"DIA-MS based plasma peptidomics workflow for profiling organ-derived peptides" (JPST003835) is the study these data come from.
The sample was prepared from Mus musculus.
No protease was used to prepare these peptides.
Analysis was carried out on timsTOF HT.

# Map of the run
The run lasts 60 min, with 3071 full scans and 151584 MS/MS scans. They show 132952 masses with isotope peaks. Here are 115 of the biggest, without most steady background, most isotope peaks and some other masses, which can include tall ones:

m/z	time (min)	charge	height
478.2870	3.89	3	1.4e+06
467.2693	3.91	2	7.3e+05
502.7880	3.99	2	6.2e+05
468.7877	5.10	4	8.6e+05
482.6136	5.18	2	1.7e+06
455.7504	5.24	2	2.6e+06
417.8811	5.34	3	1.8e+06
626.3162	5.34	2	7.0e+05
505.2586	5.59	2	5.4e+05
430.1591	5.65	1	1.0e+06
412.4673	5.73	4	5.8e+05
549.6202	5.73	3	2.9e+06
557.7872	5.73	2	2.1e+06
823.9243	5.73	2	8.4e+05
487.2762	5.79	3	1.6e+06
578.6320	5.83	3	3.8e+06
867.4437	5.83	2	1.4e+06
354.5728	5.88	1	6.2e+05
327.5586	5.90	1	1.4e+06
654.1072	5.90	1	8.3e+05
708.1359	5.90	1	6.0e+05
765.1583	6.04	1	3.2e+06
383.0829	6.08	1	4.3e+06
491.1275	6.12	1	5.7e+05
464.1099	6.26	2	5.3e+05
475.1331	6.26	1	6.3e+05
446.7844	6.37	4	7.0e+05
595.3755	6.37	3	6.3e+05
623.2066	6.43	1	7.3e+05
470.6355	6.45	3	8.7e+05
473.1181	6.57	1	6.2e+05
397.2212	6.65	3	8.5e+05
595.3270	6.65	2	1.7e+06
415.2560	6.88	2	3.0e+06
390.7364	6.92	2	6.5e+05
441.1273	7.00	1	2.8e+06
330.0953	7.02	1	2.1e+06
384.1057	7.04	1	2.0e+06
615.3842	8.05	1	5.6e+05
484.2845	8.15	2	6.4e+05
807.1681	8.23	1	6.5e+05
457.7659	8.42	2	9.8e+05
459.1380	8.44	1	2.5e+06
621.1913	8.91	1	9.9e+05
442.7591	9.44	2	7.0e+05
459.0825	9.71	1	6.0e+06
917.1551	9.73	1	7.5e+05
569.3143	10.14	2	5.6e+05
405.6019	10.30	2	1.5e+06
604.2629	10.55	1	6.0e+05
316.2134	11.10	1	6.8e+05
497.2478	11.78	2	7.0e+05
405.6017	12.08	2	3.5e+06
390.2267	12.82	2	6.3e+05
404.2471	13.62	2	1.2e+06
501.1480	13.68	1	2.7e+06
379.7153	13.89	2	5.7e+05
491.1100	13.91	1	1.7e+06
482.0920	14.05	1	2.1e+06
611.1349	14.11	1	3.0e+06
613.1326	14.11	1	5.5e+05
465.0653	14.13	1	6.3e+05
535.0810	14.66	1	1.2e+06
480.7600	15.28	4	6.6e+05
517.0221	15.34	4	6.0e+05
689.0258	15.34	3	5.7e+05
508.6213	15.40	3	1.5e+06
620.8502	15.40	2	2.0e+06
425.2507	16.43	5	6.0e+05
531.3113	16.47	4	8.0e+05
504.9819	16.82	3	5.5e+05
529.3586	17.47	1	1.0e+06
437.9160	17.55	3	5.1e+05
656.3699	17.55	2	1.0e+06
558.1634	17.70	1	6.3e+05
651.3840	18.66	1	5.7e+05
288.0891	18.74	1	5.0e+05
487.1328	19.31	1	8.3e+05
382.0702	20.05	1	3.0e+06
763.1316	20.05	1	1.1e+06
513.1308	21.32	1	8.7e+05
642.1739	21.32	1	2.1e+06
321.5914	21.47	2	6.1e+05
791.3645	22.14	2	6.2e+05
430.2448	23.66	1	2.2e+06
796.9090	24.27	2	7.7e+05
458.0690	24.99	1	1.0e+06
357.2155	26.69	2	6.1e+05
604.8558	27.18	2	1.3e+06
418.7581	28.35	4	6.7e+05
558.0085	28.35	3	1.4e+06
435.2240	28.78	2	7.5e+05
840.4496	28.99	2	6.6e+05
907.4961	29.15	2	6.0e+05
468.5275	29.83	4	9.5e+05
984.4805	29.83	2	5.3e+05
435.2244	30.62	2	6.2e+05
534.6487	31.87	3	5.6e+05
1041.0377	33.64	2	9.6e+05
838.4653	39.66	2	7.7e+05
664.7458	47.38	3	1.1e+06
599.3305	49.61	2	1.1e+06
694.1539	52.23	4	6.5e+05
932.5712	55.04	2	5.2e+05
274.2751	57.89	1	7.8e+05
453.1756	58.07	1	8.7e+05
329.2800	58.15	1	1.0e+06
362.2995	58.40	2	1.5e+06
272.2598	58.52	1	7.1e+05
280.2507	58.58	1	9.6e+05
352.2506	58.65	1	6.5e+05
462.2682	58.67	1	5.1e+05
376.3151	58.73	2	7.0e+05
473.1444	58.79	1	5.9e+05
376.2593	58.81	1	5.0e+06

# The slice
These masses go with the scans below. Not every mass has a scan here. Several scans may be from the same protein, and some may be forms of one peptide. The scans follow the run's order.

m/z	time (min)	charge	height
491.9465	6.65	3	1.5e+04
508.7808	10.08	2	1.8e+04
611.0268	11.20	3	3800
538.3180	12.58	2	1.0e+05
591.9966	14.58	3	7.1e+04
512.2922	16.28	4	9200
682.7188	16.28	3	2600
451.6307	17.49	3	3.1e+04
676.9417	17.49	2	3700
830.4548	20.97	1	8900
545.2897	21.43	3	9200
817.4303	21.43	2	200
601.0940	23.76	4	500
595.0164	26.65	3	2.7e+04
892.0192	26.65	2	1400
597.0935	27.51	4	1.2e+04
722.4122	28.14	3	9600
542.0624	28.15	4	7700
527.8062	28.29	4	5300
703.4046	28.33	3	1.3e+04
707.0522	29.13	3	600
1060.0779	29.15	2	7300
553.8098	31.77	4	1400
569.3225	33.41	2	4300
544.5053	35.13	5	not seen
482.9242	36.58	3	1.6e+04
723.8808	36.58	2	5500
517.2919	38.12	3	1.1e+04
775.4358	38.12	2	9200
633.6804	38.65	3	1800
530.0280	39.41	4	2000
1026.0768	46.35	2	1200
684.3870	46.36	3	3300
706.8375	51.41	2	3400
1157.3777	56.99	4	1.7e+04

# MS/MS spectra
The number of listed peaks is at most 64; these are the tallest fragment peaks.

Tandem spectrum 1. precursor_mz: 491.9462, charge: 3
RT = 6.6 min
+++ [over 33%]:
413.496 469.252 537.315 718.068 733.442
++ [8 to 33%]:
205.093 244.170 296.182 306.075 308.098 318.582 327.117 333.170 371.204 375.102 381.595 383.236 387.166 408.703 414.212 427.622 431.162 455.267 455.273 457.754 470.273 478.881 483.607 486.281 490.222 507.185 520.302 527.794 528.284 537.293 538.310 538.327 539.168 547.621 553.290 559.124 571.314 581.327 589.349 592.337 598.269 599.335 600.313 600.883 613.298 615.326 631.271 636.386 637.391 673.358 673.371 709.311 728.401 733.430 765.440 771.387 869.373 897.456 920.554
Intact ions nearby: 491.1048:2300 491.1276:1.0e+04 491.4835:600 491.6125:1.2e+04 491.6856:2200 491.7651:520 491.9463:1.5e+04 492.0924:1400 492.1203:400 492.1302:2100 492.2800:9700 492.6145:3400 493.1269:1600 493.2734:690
Ion assignments: 537.32 [y(5)], 469.25 [b(8)++], 613.30 [b(5)], 673.37 [y(12)++], 537.29 [b(10)-H2O++], 636.39 [y(6)], 371.20 [b(6)++], 383.24 [y(3)], 733.43 [y(7)]
Candidates:
  KYTYGKPVPGHVK (0.99)
Source protein: Murinoglobulin-1 (Mug1, P28665)

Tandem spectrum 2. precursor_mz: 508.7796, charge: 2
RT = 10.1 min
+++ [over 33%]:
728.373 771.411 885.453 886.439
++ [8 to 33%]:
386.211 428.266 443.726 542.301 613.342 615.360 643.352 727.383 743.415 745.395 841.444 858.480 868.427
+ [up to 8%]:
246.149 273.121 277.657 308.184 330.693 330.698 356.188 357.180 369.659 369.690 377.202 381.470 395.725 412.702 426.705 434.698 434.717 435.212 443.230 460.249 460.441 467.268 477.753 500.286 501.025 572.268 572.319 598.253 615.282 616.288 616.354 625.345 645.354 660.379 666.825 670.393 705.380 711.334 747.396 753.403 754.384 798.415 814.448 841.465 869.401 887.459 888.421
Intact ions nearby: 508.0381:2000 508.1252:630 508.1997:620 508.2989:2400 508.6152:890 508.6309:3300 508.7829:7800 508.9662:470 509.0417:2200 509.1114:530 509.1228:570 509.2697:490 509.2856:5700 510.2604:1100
Ion assignments: 771.41 [b(7)], 728.37 [y(6)-NH3], 885.45 [b(8)], 643.35 [b(6)], 743.42 [a(7)], 858.48 [y(7)], 745.40 [y(6)], 542.30 [b(5)], 428.27 [b(4)], 868.43 [b(8)-NH3], 727.38 [y(6)-H2O], 386.21 [b(7)++], 615.36 [a(6)], 443.23 [b(8)++], 754.38 [b(7)-NH3], 357.18 [y(3)-NH3], 625.35 [b(6)-H2O], 434.72 [b(8)-NH3++], 377.20 [b(7)-H2O++], 572.27 [y(5)-NH3], 753.40 [b(7)-H2O]
Candidates:
  SAIRNTQNL (0.99)
Source protein: Murinoglobulin-1 (Mug1, P28665)

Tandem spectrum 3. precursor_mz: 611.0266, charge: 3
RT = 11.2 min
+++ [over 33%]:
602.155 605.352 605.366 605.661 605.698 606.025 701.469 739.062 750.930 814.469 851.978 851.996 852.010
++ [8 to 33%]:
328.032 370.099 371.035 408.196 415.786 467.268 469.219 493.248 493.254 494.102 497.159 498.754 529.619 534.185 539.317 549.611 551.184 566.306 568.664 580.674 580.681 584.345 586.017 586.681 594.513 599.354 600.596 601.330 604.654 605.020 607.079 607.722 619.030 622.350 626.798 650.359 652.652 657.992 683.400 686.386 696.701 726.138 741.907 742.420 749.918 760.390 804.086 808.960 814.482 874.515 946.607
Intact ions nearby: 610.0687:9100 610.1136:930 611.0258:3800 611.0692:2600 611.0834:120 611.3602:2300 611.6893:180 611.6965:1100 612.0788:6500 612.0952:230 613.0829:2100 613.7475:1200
Ion assignments: 605.35 [precursor-NH3+++], 852.00 [y(14)++], 701.47 [y(6)], 814.47 [b(13)++], 605.02 [precursor-H2O+++], 683.40 [y(11)++], 760.39 [b(6)], 741.91 [b(12)-NH3++], 493.25 [b(8)-NH3++], 622.35 [b(10)++], 539.32 [y(13)+++], 686.39 [b(11)++], 408.20 [internal MYL]
Candidates:
  KSLHMYLEKLKQKKG (0.98)
Source protein: Enoyl-CoA delta isomerase 1, mitochondrial (Eci1, P42125)

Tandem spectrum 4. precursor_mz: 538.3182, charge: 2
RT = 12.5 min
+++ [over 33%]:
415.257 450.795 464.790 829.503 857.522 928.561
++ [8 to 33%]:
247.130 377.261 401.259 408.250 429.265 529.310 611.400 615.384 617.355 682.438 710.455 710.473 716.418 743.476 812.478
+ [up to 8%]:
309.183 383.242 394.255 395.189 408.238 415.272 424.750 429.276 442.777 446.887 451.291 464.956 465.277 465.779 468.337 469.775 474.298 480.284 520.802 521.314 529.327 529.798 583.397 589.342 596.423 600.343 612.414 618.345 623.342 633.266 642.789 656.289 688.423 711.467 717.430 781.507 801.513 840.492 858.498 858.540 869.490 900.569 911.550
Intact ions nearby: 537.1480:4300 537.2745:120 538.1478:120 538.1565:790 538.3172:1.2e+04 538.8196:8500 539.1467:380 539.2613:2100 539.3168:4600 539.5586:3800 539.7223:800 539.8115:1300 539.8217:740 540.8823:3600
Ion assignments: 464.79 [b(8)++], 857.52 [y(7)], 928.56 [b(8)], 415.26 [b(7)++], 829.50 [b(7)], 615.38 [y(5)], 743.48 [y(6)], 716.42 [b(6)], 429.27 [y(7)++], 617.36 [b(5)], 247.13 [y(2)], 812.48 [b(7)-NH3], 529.31 [precursor-H2O++], 801.51 [a(7)], 529.80 [precursor-NH3++], 688.42 [a(6)], 309.18 [b(5)++], 840.49 [y(7)-NH3], 911.55 [b(8)-NH3]
Candidates:
  FANKRVLVE (0.99)
Source protein: Enoyl-CoA delta isomerase 1, mitochondrial (Eci1, P42125)

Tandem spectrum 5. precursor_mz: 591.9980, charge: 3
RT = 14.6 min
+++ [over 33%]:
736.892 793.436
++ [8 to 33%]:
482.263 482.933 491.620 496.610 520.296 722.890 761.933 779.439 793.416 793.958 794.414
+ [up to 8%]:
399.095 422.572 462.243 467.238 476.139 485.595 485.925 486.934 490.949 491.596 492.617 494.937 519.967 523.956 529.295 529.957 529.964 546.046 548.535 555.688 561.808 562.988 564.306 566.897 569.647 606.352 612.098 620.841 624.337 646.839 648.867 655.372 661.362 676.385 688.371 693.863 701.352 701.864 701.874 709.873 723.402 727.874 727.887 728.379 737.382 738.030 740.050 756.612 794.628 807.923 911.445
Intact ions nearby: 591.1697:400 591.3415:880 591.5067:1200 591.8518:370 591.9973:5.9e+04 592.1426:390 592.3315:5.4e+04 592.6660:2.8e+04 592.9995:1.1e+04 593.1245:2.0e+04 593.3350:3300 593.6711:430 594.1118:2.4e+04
Ion assignments: 793.44 [b(13)++], 736.89 [b(12)++], 727.89 [b(12)-H2O++], 728.38 [b(12)-NH3++], 723.40 [y(12)++]
Candidates:
  LSKYKDTFYVQVLVA (0.60)
  other (0.40)
Source protein: Transmembrane protein 41B (Tmem41b, Q8K1A5), if the peptide is right

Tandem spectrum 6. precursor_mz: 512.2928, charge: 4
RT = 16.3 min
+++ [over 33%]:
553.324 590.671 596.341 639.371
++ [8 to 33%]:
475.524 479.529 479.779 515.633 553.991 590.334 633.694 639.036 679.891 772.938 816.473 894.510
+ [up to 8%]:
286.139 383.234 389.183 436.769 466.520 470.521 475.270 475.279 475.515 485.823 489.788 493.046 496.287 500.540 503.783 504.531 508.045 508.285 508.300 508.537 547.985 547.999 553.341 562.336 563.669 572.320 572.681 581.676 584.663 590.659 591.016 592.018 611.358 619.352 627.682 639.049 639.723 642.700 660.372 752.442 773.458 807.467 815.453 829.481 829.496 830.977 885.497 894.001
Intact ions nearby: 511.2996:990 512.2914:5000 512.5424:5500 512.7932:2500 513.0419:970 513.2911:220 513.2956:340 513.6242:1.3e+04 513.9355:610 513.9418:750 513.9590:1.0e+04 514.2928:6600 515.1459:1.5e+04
Ion assignments: 596.34 [y(15)+++], 639.37 [y(16)+++ M+1], 553.32 [y(14)+++], 639.04 [y(16)+++], 515.63 [y(13)+++], 479.78 [y(16)++++ M+1], 479.53 [y(16)++++], 679.89 [y(11)++], 772.94 [y(13)++], 894.51 [y(15)++ M+1], 611.36 [y(10)++], 389.18 [b(3)], 829.48 [y(14)++], 894.00 [y(15)++], 475.27 [y(8)-NH3++], 885.50 [y(15)-NH3++]
Candidates:
  MKELSVHVRQQTRALLH (0.90)
Source protein: ATP-binding cassette sub-family A member 6 (Abca6, Q8K441)

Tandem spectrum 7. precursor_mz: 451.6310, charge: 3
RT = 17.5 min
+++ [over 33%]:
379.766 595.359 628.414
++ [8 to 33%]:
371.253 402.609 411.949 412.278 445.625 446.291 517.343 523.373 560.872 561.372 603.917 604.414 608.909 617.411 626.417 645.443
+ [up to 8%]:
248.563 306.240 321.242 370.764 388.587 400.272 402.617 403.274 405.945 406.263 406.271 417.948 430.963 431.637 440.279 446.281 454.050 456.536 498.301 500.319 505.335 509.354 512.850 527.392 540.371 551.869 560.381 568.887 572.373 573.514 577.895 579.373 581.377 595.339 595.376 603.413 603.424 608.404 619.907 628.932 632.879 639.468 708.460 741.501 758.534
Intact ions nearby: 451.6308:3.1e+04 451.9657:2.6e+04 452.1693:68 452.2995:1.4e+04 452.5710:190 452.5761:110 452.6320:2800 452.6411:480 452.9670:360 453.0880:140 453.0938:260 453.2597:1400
Ion assignments: 595.36 [b(5)], 379.77 [y(6)++], 628.41 [y(10)++], 645.44 [y(5)], 617.41 [b(10)++], 445.63 [precursor-H2O+++], 608.91 [b(10)-NH3++], 517.34 [y(4)], 560.87 [b(9)++], 371.25 [y(6)-NH3++], 498.30 [internal LRLD], 608.40 [b(10)-H2O++], 741.50 [y(6)-NH3], 370.76 [y(6)-H2O++], 619.91 [y(10)-NH3++], 500.32 [y(4)-NH3], 758.53 [y(6)], 551.87 [b(9)-H2O++]
Candidates:
  PLRLDIKRKLT (0.99)
Source protein: Coatomer subunit beta' (Copb2, O55029)

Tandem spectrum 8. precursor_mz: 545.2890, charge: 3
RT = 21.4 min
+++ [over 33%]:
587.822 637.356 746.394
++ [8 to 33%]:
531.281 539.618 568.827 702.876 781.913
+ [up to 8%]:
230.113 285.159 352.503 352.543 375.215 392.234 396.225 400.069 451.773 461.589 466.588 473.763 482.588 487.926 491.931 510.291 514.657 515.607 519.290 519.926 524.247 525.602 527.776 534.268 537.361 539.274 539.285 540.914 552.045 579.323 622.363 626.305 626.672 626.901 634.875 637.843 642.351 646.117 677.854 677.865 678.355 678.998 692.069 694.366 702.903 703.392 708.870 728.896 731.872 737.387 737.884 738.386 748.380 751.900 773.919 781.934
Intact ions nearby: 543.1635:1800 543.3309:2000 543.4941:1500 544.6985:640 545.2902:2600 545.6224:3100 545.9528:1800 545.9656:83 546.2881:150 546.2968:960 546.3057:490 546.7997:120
Ion assignments: 746.39 [y(12)++], 637.36 [y(10)++], 587.82 [y(9)++], 702.88 [y(11)++], 531.28 [y(8)++], 781.91 [y(13)++], 539.62 [precursor-NH3+++], 539.29 [precursor-H2O+++], 473.76 [y(7)++], 694.37 [y(11)-NH3++], 737.88 [y(12)-NH3++], 230.11 [b(3)], 737.39 [y(12)-H2O++], 392.23 [y(6)++]
Candidates:
  AASMVLDYTTRRIH (0.99)
Source protein: Bifunctional UDP-N-acetylglucosamine 2-epimerase/N-acetylmannosamine kinase (Gne, Q91WG8)

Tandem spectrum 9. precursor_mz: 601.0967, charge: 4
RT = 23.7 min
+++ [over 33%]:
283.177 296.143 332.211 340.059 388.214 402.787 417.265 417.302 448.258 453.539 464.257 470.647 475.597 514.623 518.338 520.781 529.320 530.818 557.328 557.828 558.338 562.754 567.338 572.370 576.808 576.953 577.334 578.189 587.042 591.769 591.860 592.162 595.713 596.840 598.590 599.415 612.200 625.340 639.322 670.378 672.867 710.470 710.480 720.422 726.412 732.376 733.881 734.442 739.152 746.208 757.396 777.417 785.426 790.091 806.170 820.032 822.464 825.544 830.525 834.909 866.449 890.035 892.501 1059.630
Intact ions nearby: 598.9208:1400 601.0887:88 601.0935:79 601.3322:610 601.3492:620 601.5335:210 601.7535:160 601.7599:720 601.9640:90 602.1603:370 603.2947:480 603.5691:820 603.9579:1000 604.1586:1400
Ion assignments: 596.84 [precursor-NH3++++], 557.83 [y(11)++], 529.32 [b(9)++], 785.43 [b(15)++], 672.87 [b(12)++]
Candidates:
  FANKRVLVETEGPAGVAVM(+15.99)KLR (0.60)
  other (0.40)
Source protein: Enoyl-CoA delta isomerase 1, mitochondrial (Eci1, P42125), if the peptide is right

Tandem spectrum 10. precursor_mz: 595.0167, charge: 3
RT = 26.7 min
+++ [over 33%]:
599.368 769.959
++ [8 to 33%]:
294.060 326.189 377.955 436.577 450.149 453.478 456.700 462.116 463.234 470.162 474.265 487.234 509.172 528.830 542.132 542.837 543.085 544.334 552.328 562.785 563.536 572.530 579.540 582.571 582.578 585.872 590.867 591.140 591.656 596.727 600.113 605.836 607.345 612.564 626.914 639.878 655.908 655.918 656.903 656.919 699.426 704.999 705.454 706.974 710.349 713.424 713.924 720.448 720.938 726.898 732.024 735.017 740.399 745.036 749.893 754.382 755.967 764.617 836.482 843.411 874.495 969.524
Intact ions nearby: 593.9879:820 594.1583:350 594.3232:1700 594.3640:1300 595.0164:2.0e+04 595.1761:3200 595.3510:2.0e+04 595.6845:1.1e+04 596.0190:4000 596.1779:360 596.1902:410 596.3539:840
Ion assignments: 769.96 [b(14)++], 599.37 [b(11)++], 705.45 [b(13)++], 655.91 [b(12)++], 740.40 [b(7)-H2O], 590.87 [b(11)-NH3++], 542.84 [b(10)++]
Candidates:
  TGRKDTVVKVLIVEPE (0.90)
Source protein: Murinoglobulin-1 (Mug1, P28665) (or a close relative)

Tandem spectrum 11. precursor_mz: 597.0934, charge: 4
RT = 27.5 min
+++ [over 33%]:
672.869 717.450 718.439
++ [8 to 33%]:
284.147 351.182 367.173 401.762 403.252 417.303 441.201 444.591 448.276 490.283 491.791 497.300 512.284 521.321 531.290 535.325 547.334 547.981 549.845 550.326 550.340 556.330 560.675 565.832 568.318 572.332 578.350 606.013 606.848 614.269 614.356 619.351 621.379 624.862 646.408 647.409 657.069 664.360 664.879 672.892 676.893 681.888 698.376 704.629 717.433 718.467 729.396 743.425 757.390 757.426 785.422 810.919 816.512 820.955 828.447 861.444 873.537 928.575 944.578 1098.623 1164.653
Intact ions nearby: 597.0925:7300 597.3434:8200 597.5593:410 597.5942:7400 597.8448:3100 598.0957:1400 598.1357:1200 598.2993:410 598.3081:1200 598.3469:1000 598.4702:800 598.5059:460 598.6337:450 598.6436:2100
Ion assignments: 672.87 [b(12)++], 717.45 [y(6)], 547.33 [y(4)], 816.51 [y(7)], 944.58 [y(9)], 873.54 [y(8)], 521.32 [y(10)++], 664.88 [y(13)++], 785.42 [b(15)++], 614.36 [y(12)++], 928.58 [b(8)], 664.36 [b(12)-NH3++], 646.41 [y(5)], 729.40 [y(14)++]
Candidates:
  FANKRVLVETEGPAGVAVMKLR (0.90)
Source protein: Enoyl-CoA delta isomerase 1, mitochondrial (Eci1, P42125)

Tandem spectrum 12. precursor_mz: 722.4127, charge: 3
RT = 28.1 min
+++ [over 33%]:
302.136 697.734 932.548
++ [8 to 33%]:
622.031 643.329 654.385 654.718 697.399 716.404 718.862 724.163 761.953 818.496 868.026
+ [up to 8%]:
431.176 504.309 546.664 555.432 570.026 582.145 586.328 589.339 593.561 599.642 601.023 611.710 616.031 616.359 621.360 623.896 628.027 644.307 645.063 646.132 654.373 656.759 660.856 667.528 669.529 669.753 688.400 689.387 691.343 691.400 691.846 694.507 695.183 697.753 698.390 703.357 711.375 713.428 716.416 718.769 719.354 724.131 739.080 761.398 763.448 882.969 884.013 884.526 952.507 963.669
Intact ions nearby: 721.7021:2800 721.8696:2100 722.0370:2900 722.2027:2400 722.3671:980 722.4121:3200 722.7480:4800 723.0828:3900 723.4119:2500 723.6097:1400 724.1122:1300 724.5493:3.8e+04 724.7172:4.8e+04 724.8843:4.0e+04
Ion assignments: 932.55 [b(17)++], 302.14 [y(3)], 868.03 [b(16)++], 818.50 [b(15)++], 761.95 [b(14)++], 643.33 [y(6)], 716.40 [precursor-H2O+++], 689.39 [y(19)+++], 763.45 [y(14)++], 431.18 [y(4)]
Candidates:
  VPETGRKDTVVKVLIVEPEG (0.90)
Source protein: Murinoglobulin-1 (Mug1, P28665) (or a close relative)

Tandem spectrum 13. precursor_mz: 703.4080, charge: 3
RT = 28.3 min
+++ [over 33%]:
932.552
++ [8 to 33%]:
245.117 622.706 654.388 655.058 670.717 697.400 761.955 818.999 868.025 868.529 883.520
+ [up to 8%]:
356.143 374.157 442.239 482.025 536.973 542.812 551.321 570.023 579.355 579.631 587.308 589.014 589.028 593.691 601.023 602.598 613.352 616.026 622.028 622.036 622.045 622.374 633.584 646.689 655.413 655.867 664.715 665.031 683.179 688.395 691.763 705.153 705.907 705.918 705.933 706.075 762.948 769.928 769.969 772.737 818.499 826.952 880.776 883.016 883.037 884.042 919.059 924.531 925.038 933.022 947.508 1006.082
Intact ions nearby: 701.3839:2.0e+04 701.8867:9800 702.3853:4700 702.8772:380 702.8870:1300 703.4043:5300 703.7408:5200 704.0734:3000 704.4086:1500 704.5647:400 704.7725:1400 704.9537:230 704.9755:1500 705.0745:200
Against scan 12, the neutral mass is about 57.01 Da lighter. Shared peaks include scan 12's b(14)++, b(15)++, b(16)++ and b(17)++. Moved by the same mass: that scan's y(3) to 245.12 (y(2) here), y(4) to 374.16 (y(3) here).
Ion assignments: 932.55 [b(17)++], 245.12 [y(2)], 868.53 [b(16)++ M+1], 761.96 [b(14)++], 868.03 [b(16)++], 697.40 [precursor-H2O+++], 819.00 [b(15)++ M+1], 883.52 [y(16)-NH3++], 818.50 [b(15)++], 883.02 [y(16)-H2O++], 374.16 [y(3)], 442.24 [b(8)++], 356.14 [y(3)-H2O], 655.87 [b(12)++]
Candidates:
  VPETGRKDTVVKVLIVEPE (0.90)
Source protein: Murinoglobulin-1 (Mug1, P28665) (or a close relative)

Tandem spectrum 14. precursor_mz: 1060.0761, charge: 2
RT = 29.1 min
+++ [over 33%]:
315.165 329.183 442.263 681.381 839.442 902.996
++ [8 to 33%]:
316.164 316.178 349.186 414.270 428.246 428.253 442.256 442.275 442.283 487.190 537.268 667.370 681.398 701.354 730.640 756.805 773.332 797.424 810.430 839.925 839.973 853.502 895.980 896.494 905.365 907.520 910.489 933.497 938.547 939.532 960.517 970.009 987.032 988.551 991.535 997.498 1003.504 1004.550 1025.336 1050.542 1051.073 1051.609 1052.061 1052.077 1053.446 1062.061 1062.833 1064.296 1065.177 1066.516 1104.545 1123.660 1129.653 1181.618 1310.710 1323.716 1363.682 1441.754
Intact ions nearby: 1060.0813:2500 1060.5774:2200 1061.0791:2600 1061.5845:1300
Ion assignments: 839.44 [y(16)++], 315.17 [y(3)], 329.18 [b(3)], 903.00 [b(17)++], 442.26 [b(4)], 681.40 [y(7)], 428.25 [y(4)], 895.98 [y(17)++], 1051.61 [y(10)], 938.55 [y(9)], 997.50 [b(9)], 667.37 [b(6)], 414.27 [a(4)], 810.43 [y(8)], 1050.54 [b(10)-H2O], 987.03 [b(19)++], 1051.07 [precursor-H2O++], 1181.62 [b(11)], 1323.72 [y(13)]
Candidates:
  ISQIPQENSAIKEPGVLPAQ (0.99)
Source protein: 1-acyl-sn-glycerol-3-phosphate acyltransferase beta (Agpat2, Q8K3K7)

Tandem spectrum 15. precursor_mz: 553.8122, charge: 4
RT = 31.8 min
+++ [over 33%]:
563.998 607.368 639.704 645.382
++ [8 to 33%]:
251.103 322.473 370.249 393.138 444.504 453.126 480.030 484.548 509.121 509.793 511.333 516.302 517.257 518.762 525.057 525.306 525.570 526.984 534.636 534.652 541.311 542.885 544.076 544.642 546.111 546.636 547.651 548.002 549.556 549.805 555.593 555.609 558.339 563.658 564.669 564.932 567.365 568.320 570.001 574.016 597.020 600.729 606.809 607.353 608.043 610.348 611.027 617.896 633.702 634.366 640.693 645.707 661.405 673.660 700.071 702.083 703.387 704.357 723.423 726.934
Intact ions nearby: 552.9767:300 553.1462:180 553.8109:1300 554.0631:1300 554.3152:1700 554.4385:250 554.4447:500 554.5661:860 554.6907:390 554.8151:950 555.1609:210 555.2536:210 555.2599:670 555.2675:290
Ion assignments: 645.38 [y(17)+++], 607.37 [y(16)+++], 567.37 [y(10)++], 661.41 [y(12)++], 549.81 [precursor-NH3++++ M+1], 251.10 [a(2)], 526.98 [y(14)+++], 393.14 [b(3)], 617.90 [y(11)++], 558.34 [y(5)], 541.31 [y(5)-NH3], 549.56 [precursor-NH3++++]
Candidates:
  DYNIQKESTLHLVLRLRGG (0.90)
Source protein: Ubiquitin-ribosomal protein eL40 fusion protein (Uba52, P62984) (or a close relative)

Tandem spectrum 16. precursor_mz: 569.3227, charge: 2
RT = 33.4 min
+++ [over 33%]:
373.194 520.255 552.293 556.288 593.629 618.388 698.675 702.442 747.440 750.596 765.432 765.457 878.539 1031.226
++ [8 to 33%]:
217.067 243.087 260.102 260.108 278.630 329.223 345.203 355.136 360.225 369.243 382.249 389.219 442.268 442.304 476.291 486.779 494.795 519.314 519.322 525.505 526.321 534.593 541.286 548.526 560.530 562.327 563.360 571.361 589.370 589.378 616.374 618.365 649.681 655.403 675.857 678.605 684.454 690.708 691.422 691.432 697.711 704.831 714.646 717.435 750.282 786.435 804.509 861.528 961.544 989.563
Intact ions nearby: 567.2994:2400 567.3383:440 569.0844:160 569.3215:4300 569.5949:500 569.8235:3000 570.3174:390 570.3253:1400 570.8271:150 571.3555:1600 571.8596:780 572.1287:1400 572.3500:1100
Ion assignments: 373.19 [b(3)], 765.46 [y(7)], 878.54 [y(8)], 618.39 [y(6)], 747.44 [y(7)-H2O], 520.26 [b(4)], 494.80 [y(9)-H2O++], 861.53 [y(8)-NH3], 476.29 [internal FVKT], 989.56 [y(9)-NH3], 260.11 [b(2)], 345.20 [a(3)], 961.54 [b(8)], 389.22 [internal QIF], 442.30 [internal VKTL], 329.22 [internal VKT], 519.31 [y(5)]
Candidates:
  MQIFVKTLTG (0.99)
Source protein: Ubiquitin-ribosomal protein eL40 fusion protein (Uba52, P62984) (or a close relative)

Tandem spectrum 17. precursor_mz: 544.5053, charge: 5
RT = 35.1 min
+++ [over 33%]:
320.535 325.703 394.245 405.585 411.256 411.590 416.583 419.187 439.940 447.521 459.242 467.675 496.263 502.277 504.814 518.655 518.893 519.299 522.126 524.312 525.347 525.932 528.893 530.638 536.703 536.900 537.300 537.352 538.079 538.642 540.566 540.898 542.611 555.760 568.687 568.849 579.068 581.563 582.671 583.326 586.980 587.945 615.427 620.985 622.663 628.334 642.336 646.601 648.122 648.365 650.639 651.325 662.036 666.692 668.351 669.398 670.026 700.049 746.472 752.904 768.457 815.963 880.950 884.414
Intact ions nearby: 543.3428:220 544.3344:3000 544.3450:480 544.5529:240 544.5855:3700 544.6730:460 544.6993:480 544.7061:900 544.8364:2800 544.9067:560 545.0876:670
Ion assignments: no assignments
Candidates: none found

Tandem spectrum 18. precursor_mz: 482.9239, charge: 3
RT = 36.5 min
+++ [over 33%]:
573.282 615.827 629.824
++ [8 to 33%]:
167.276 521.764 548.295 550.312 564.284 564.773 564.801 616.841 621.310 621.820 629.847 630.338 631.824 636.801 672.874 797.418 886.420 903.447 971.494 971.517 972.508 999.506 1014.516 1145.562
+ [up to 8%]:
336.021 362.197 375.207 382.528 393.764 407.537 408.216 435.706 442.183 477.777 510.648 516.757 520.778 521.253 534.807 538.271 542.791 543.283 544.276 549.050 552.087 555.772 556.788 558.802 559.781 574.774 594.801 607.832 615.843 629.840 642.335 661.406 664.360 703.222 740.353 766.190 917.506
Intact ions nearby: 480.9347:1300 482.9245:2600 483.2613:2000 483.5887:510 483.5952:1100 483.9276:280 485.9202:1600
Ion assignments: 573.28 [b(9)++], 629.82 [b(10)++], 1145.56 [b(9)], 564.77 [b(9)-NH3++], 564.28 [b(9)-H2O++], 621.31 [b(10)-NH3++], 797.42 [b(6)], 520.78 [y(9)++]
Candidates:
  MKFAYRFSNLLG (0.90)
Source protein: Periodic tryptophan protein 2 homolog (Pwp2, Q8BU03)

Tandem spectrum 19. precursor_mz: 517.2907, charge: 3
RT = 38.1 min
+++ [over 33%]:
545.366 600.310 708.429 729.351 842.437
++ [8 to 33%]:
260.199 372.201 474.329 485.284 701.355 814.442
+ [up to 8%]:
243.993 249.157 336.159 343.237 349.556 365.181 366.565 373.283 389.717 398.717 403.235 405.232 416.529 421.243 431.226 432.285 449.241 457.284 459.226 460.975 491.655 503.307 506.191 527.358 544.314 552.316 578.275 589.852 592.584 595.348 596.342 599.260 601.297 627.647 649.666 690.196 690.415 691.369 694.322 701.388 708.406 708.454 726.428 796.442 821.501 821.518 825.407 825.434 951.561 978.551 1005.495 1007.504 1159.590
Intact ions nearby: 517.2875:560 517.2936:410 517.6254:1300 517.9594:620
Ion assignments: 729.35 [b(6)], 842.44 [b(7)], 708.43 [y(6)], 545.37 [y(5)], 600.31 [b(5)], 474.33 [y(4)], 372.20 [b(3)], 485.28 [b(4)], 701.36 [a(6)], 814.44 [a(7)], 260.20 [y(2)], 690.42 [y(6)-H2O], 527.36 [y(5)-H2O], 373.28 [y(3)], 449.24 [internal LYAT], 821.52 [y(7)], 365.18 [b(6)++], 343.24 [internal TIK], 1005.50 [b(8)], 825.41 [b(7)-NH3]
Candidates:
  RSQIDELYATIKI (0.99)
Source protein: Long-chain-fatty-acid--CoA ligase 1 (Acsl1, P41216)

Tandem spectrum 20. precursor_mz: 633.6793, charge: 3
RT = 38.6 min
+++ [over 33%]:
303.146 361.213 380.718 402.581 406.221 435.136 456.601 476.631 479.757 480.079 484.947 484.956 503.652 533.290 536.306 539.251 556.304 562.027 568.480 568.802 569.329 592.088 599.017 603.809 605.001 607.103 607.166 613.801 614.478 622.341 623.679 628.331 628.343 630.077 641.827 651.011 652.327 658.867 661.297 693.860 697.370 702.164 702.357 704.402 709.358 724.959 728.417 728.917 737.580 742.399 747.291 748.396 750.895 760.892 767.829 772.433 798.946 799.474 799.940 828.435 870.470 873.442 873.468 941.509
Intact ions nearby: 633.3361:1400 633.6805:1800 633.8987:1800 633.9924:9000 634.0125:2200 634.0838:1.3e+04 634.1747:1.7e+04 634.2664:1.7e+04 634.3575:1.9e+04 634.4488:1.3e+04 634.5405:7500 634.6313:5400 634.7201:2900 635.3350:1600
Ion assignments: 742.40 [b(13)++], 628.33 [y(10)-NH3++], 828.44 [b(8)], 479.76 [y(7)++], 798.95 [b(14)++], 941.51 [b(9)], 693.86 [y(11)++], 303.15 [y(2)], 772.43 [y(6)], 536.31 [y(8)++]
Candidates:
  SGIVRNNSLWDKLIFH (0.90)
Source protein: Long-chain-fatty-acid--CoA ligase 1 (Acsl1, P41216)

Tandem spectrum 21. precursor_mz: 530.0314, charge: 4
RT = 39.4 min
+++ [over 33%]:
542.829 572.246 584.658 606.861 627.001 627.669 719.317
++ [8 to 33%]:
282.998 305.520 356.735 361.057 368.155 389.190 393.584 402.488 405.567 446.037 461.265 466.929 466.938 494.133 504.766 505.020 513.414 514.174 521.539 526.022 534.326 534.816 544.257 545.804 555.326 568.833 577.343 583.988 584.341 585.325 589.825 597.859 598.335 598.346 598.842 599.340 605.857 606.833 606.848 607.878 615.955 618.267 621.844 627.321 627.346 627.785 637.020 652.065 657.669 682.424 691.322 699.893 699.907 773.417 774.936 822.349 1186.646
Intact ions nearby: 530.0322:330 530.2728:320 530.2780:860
Ion assignments: 542.83 [y(8)++], 606.86 [y(9)++], 572.25 [b(5)], 719.32 [b(6)], 627.00 [y(14)+++], 583.99 [y(13)+++], 691.32 [a(6)], 466.94 [y(10)+++], 305.52 [y(6)+++], 505.02 [y(15)++++ M+1], 368.16 [b(3)], 504.77 [y(15)++++], 598.35 [y(9)-NH3++], 699.89 [y(10)++]
Candidates:
  THEGFFWQGLWQRLRR (0.90)
Source protein: F-box only protein 6 (Fbxo6, Q9QZN4)

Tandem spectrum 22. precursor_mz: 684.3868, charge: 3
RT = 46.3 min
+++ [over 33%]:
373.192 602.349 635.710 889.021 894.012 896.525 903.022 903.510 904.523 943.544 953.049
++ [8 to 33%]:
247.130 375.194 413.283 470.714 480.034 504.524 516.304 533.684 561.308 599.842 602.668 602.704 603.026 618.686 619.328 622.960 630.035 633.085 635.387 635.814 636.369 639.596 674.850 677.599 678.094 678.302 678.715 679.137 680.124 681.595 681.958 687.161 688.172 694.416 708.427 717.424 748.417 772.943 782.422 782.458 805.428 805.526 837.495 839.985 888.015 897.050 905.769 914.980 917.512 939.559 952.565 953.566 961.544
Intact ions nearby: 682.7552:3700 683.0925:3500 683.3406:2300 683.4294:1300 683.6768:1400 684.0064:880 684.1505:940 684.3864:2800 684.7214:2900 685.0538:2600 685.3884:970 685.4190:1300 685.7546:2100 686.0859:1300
Ion assignments: 903.02 [b(16)++], 894.01 [b(16)-H2O++], 602.35 [y(11)++], 943.54 [b(8)-H2O], 373.19 [b(3)], 896.53 [y(16)++], 247.13 [y(2)], 678.72 [precursor-NH3+++], 839.99 [y(15)++], 961.54 [b(8)], 952.57 [b(17)++], 619.33 [b(5)], 772.94 [b(14)-H2O++], 888.02 [y(16)-NH3++]
Candidates:
  MQIFVKTLTGKTITLEVE (0.90)
Source protein: Ubiquitin-ribosomal protein eL40 fusion protein (Uba52, P62984) (or a close relative)

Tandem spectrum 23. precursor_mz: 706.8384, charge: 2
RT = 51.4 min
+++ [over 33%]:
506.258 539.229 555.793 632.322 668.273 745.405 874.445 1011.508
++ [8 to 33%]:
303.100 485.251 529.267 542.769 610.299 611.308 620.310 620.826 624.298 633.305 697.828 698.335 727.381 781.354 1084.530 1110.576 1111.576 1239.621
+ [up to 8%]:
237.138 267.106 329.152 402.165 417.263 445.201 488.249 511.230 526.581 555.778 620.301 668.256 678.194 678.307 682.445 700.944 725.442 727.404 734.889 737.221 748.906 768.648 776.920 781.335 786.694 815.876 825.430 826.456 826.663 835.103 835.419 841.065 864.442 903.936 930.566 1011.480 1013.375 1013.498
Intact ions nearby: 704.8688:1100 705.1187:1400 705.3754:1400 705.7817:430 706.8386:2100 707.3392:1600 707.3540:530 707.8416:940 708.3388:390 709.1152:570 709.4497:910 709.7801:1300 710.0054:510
Ion assignments: 506.26 [y(7)++], 874.45 [y(6)], 1011.51 [y(7)], 745.41 [y(5)], 539.23 [b(4)], 668.27 [b(5)], 632.32 [y(4)], 555.79 [y(8)++], 303.10 [b(2)], 542.77 [b(8)++], 624.30 [b(9)++], 485.25 [y(3)], 698.34 [precursor-NH3++], 611.31 [y(9)-H2O++], 697.83 [precursor-H2O++], 781.35 [b(6)], 1111.58 [y(8) M+1], 620.31 [y(9)++], 1110.58 [y(8)], 1239.62 [y(9)], 1084.53 [b(8)], 237.14 [internal VH], 402.17 [b(3)], 417.26 [internal LFR], 329.15 [y(2)]
Candidates:
  (+42.01)-MEVHELFRYF (0.99)
Source protein: Long-chain-fatty-acid--CoA ligase 1 (Acsl1, P41216)

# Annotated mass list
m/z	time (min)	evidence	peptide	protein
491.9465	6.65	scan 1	KYTYGKPVPGHVK	Mug1
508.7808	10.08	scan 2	SAIRNTQNL	Mug1
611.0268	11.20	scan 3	KSLHMYLEKLKQKKG	Eci1
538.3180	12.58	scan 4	FANKRVLVE	Eci1
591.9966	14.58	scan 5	LSKYKDTFYVQVLVA (uncertain)	Tmem41b, if the peptide is right
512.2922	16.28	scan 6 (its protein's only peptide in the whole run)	MKELSVHVRQQTRALLH	Abca6 (rests on one peptide)
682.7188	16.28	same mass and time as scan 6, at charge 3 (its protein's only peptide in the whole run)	MKELSVHVRQQTRALLH	Abca6 (rests on one peptide)
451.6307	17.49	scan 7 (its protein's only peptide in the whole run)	PLRLDIKRKLT	Copb2 (rests on one peptide)
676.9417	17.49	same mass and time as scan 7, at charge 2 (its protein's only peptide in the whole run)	PLRLDIKRKLT	Copb2 (rests on one peptide)
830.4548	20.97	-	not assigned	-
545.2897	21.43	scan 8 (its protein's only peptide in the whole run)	AASMVLDYTTRRIH	Gne (rests on one peptide)
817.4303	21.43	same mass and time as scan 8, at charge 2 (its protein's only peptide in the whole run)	AASMVLDYTTRRIH	Gne (rests on one peptide)
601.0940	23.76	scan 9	FANKRVLVETEGPAGVAVM(+15.99)KLR (uncertain)	Eci1, if the peptide is right
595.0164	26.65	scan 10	TGRKDTVVKVLIVEPE	Mug1 (or a close relative)
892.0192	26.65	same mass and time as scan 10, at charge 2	TGRKDTVVKVLIVEPE	Mug1 (or a close relative)
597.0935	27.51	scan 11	FANKRVLVETEGPAGVAVMKLR	Eci1
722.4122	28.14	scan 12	VPETGRKDTVVKVLIVEPEG	Mug1 (or a close relative)
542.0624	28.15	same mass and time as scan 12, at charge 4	VPETGRKDTVVKVLIVEPEG	Mug1 (or a close relative)
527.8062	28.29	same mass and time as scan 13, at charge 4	VPETGRKDTVVKVLIVEPE	Mug1 (or a close relative)
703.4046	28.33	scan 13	VPETGRKDTVVKVLIVEPE	Mug1 (or a close relative)
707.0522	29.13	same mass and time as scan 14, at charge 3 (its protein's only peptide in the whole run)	ISQIPQENSAIKEPGVLPAQ	Agpat2 (rests on one peptide)
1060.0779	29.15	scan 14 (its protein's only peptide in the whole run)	ISQIPQENSAIKEPGVLPAQ	Agpat2 (rests on one peptide)
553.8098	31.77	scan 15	DYNIQKESTLHLVLRLRGG	Uba52 (or a close relative)
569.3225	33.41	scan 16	MQIFVKTLTG	Uba52 (or a close relative)
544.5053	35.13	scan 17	not assigned	-
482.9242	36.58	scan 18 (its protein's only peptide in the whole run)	MKFAYRFSNLLG	Pwp2 (rests on one peptide)
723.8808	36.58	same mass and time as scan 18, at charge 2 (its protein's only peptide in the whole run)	MKFAYRFSNLLG	Pwp2 (rests on one peptide)
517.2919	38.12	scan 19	RSQIDELYATIKI	Acsl1
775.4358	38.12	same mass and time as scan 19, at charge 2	RSQIDELYATIKI	Acsl1
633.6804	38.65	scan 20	SGIVRNNSLWDKLIFH	Acsl1
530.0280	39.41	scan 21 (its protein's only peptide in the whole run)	THEGFFWQGLWQRLRR	Fbxo6 (rests on one peptide)
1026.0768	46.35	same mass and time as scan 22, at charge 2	MQIFVKTLTGKTITLEVE	Uba52 (or a close relative)
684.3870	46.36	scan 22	MQIFVKTLTGKTITLEVE	Uba52 (or a close relative)
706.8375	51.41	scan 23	(+42.01)-MEVHELFRYF	Acsl1
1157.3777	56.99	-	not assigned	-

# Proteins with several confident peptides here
- Scans 1, 2, 10, 12 and 13: 5 peptides of Murinoglobulin-1 (Mug1, P28665). These scans cover residues 253-265, 892-911 and 959-967 of its 1476 residues. 3 of the peptides could also come from a close relative.
- Scans 3, 4 and 11: 3 peptides of Enoyl-CoA delta isomerase 1, mitochondrial (Eci1, P42125). These scans cover residues 29-50 and 275-289 of its 289 residues. Scan 9 may belong here too.
- Scans 15, 16 and 22: 3 peptides of Ubiquitin-ribosomal protein eL40 fusion protein (Uba52, P62984). These scans cover residues 1-18 and 58-76 of its 128 residues. Each could also come from a close relative.
- Scans 19, 20 and 23: 3 peptides of Long-chain-fatty-acid--CoA ligase 1 (Acsl1, P41216). These scans cover residues 1-10, 404-419 and 687-699 of its 699 residues.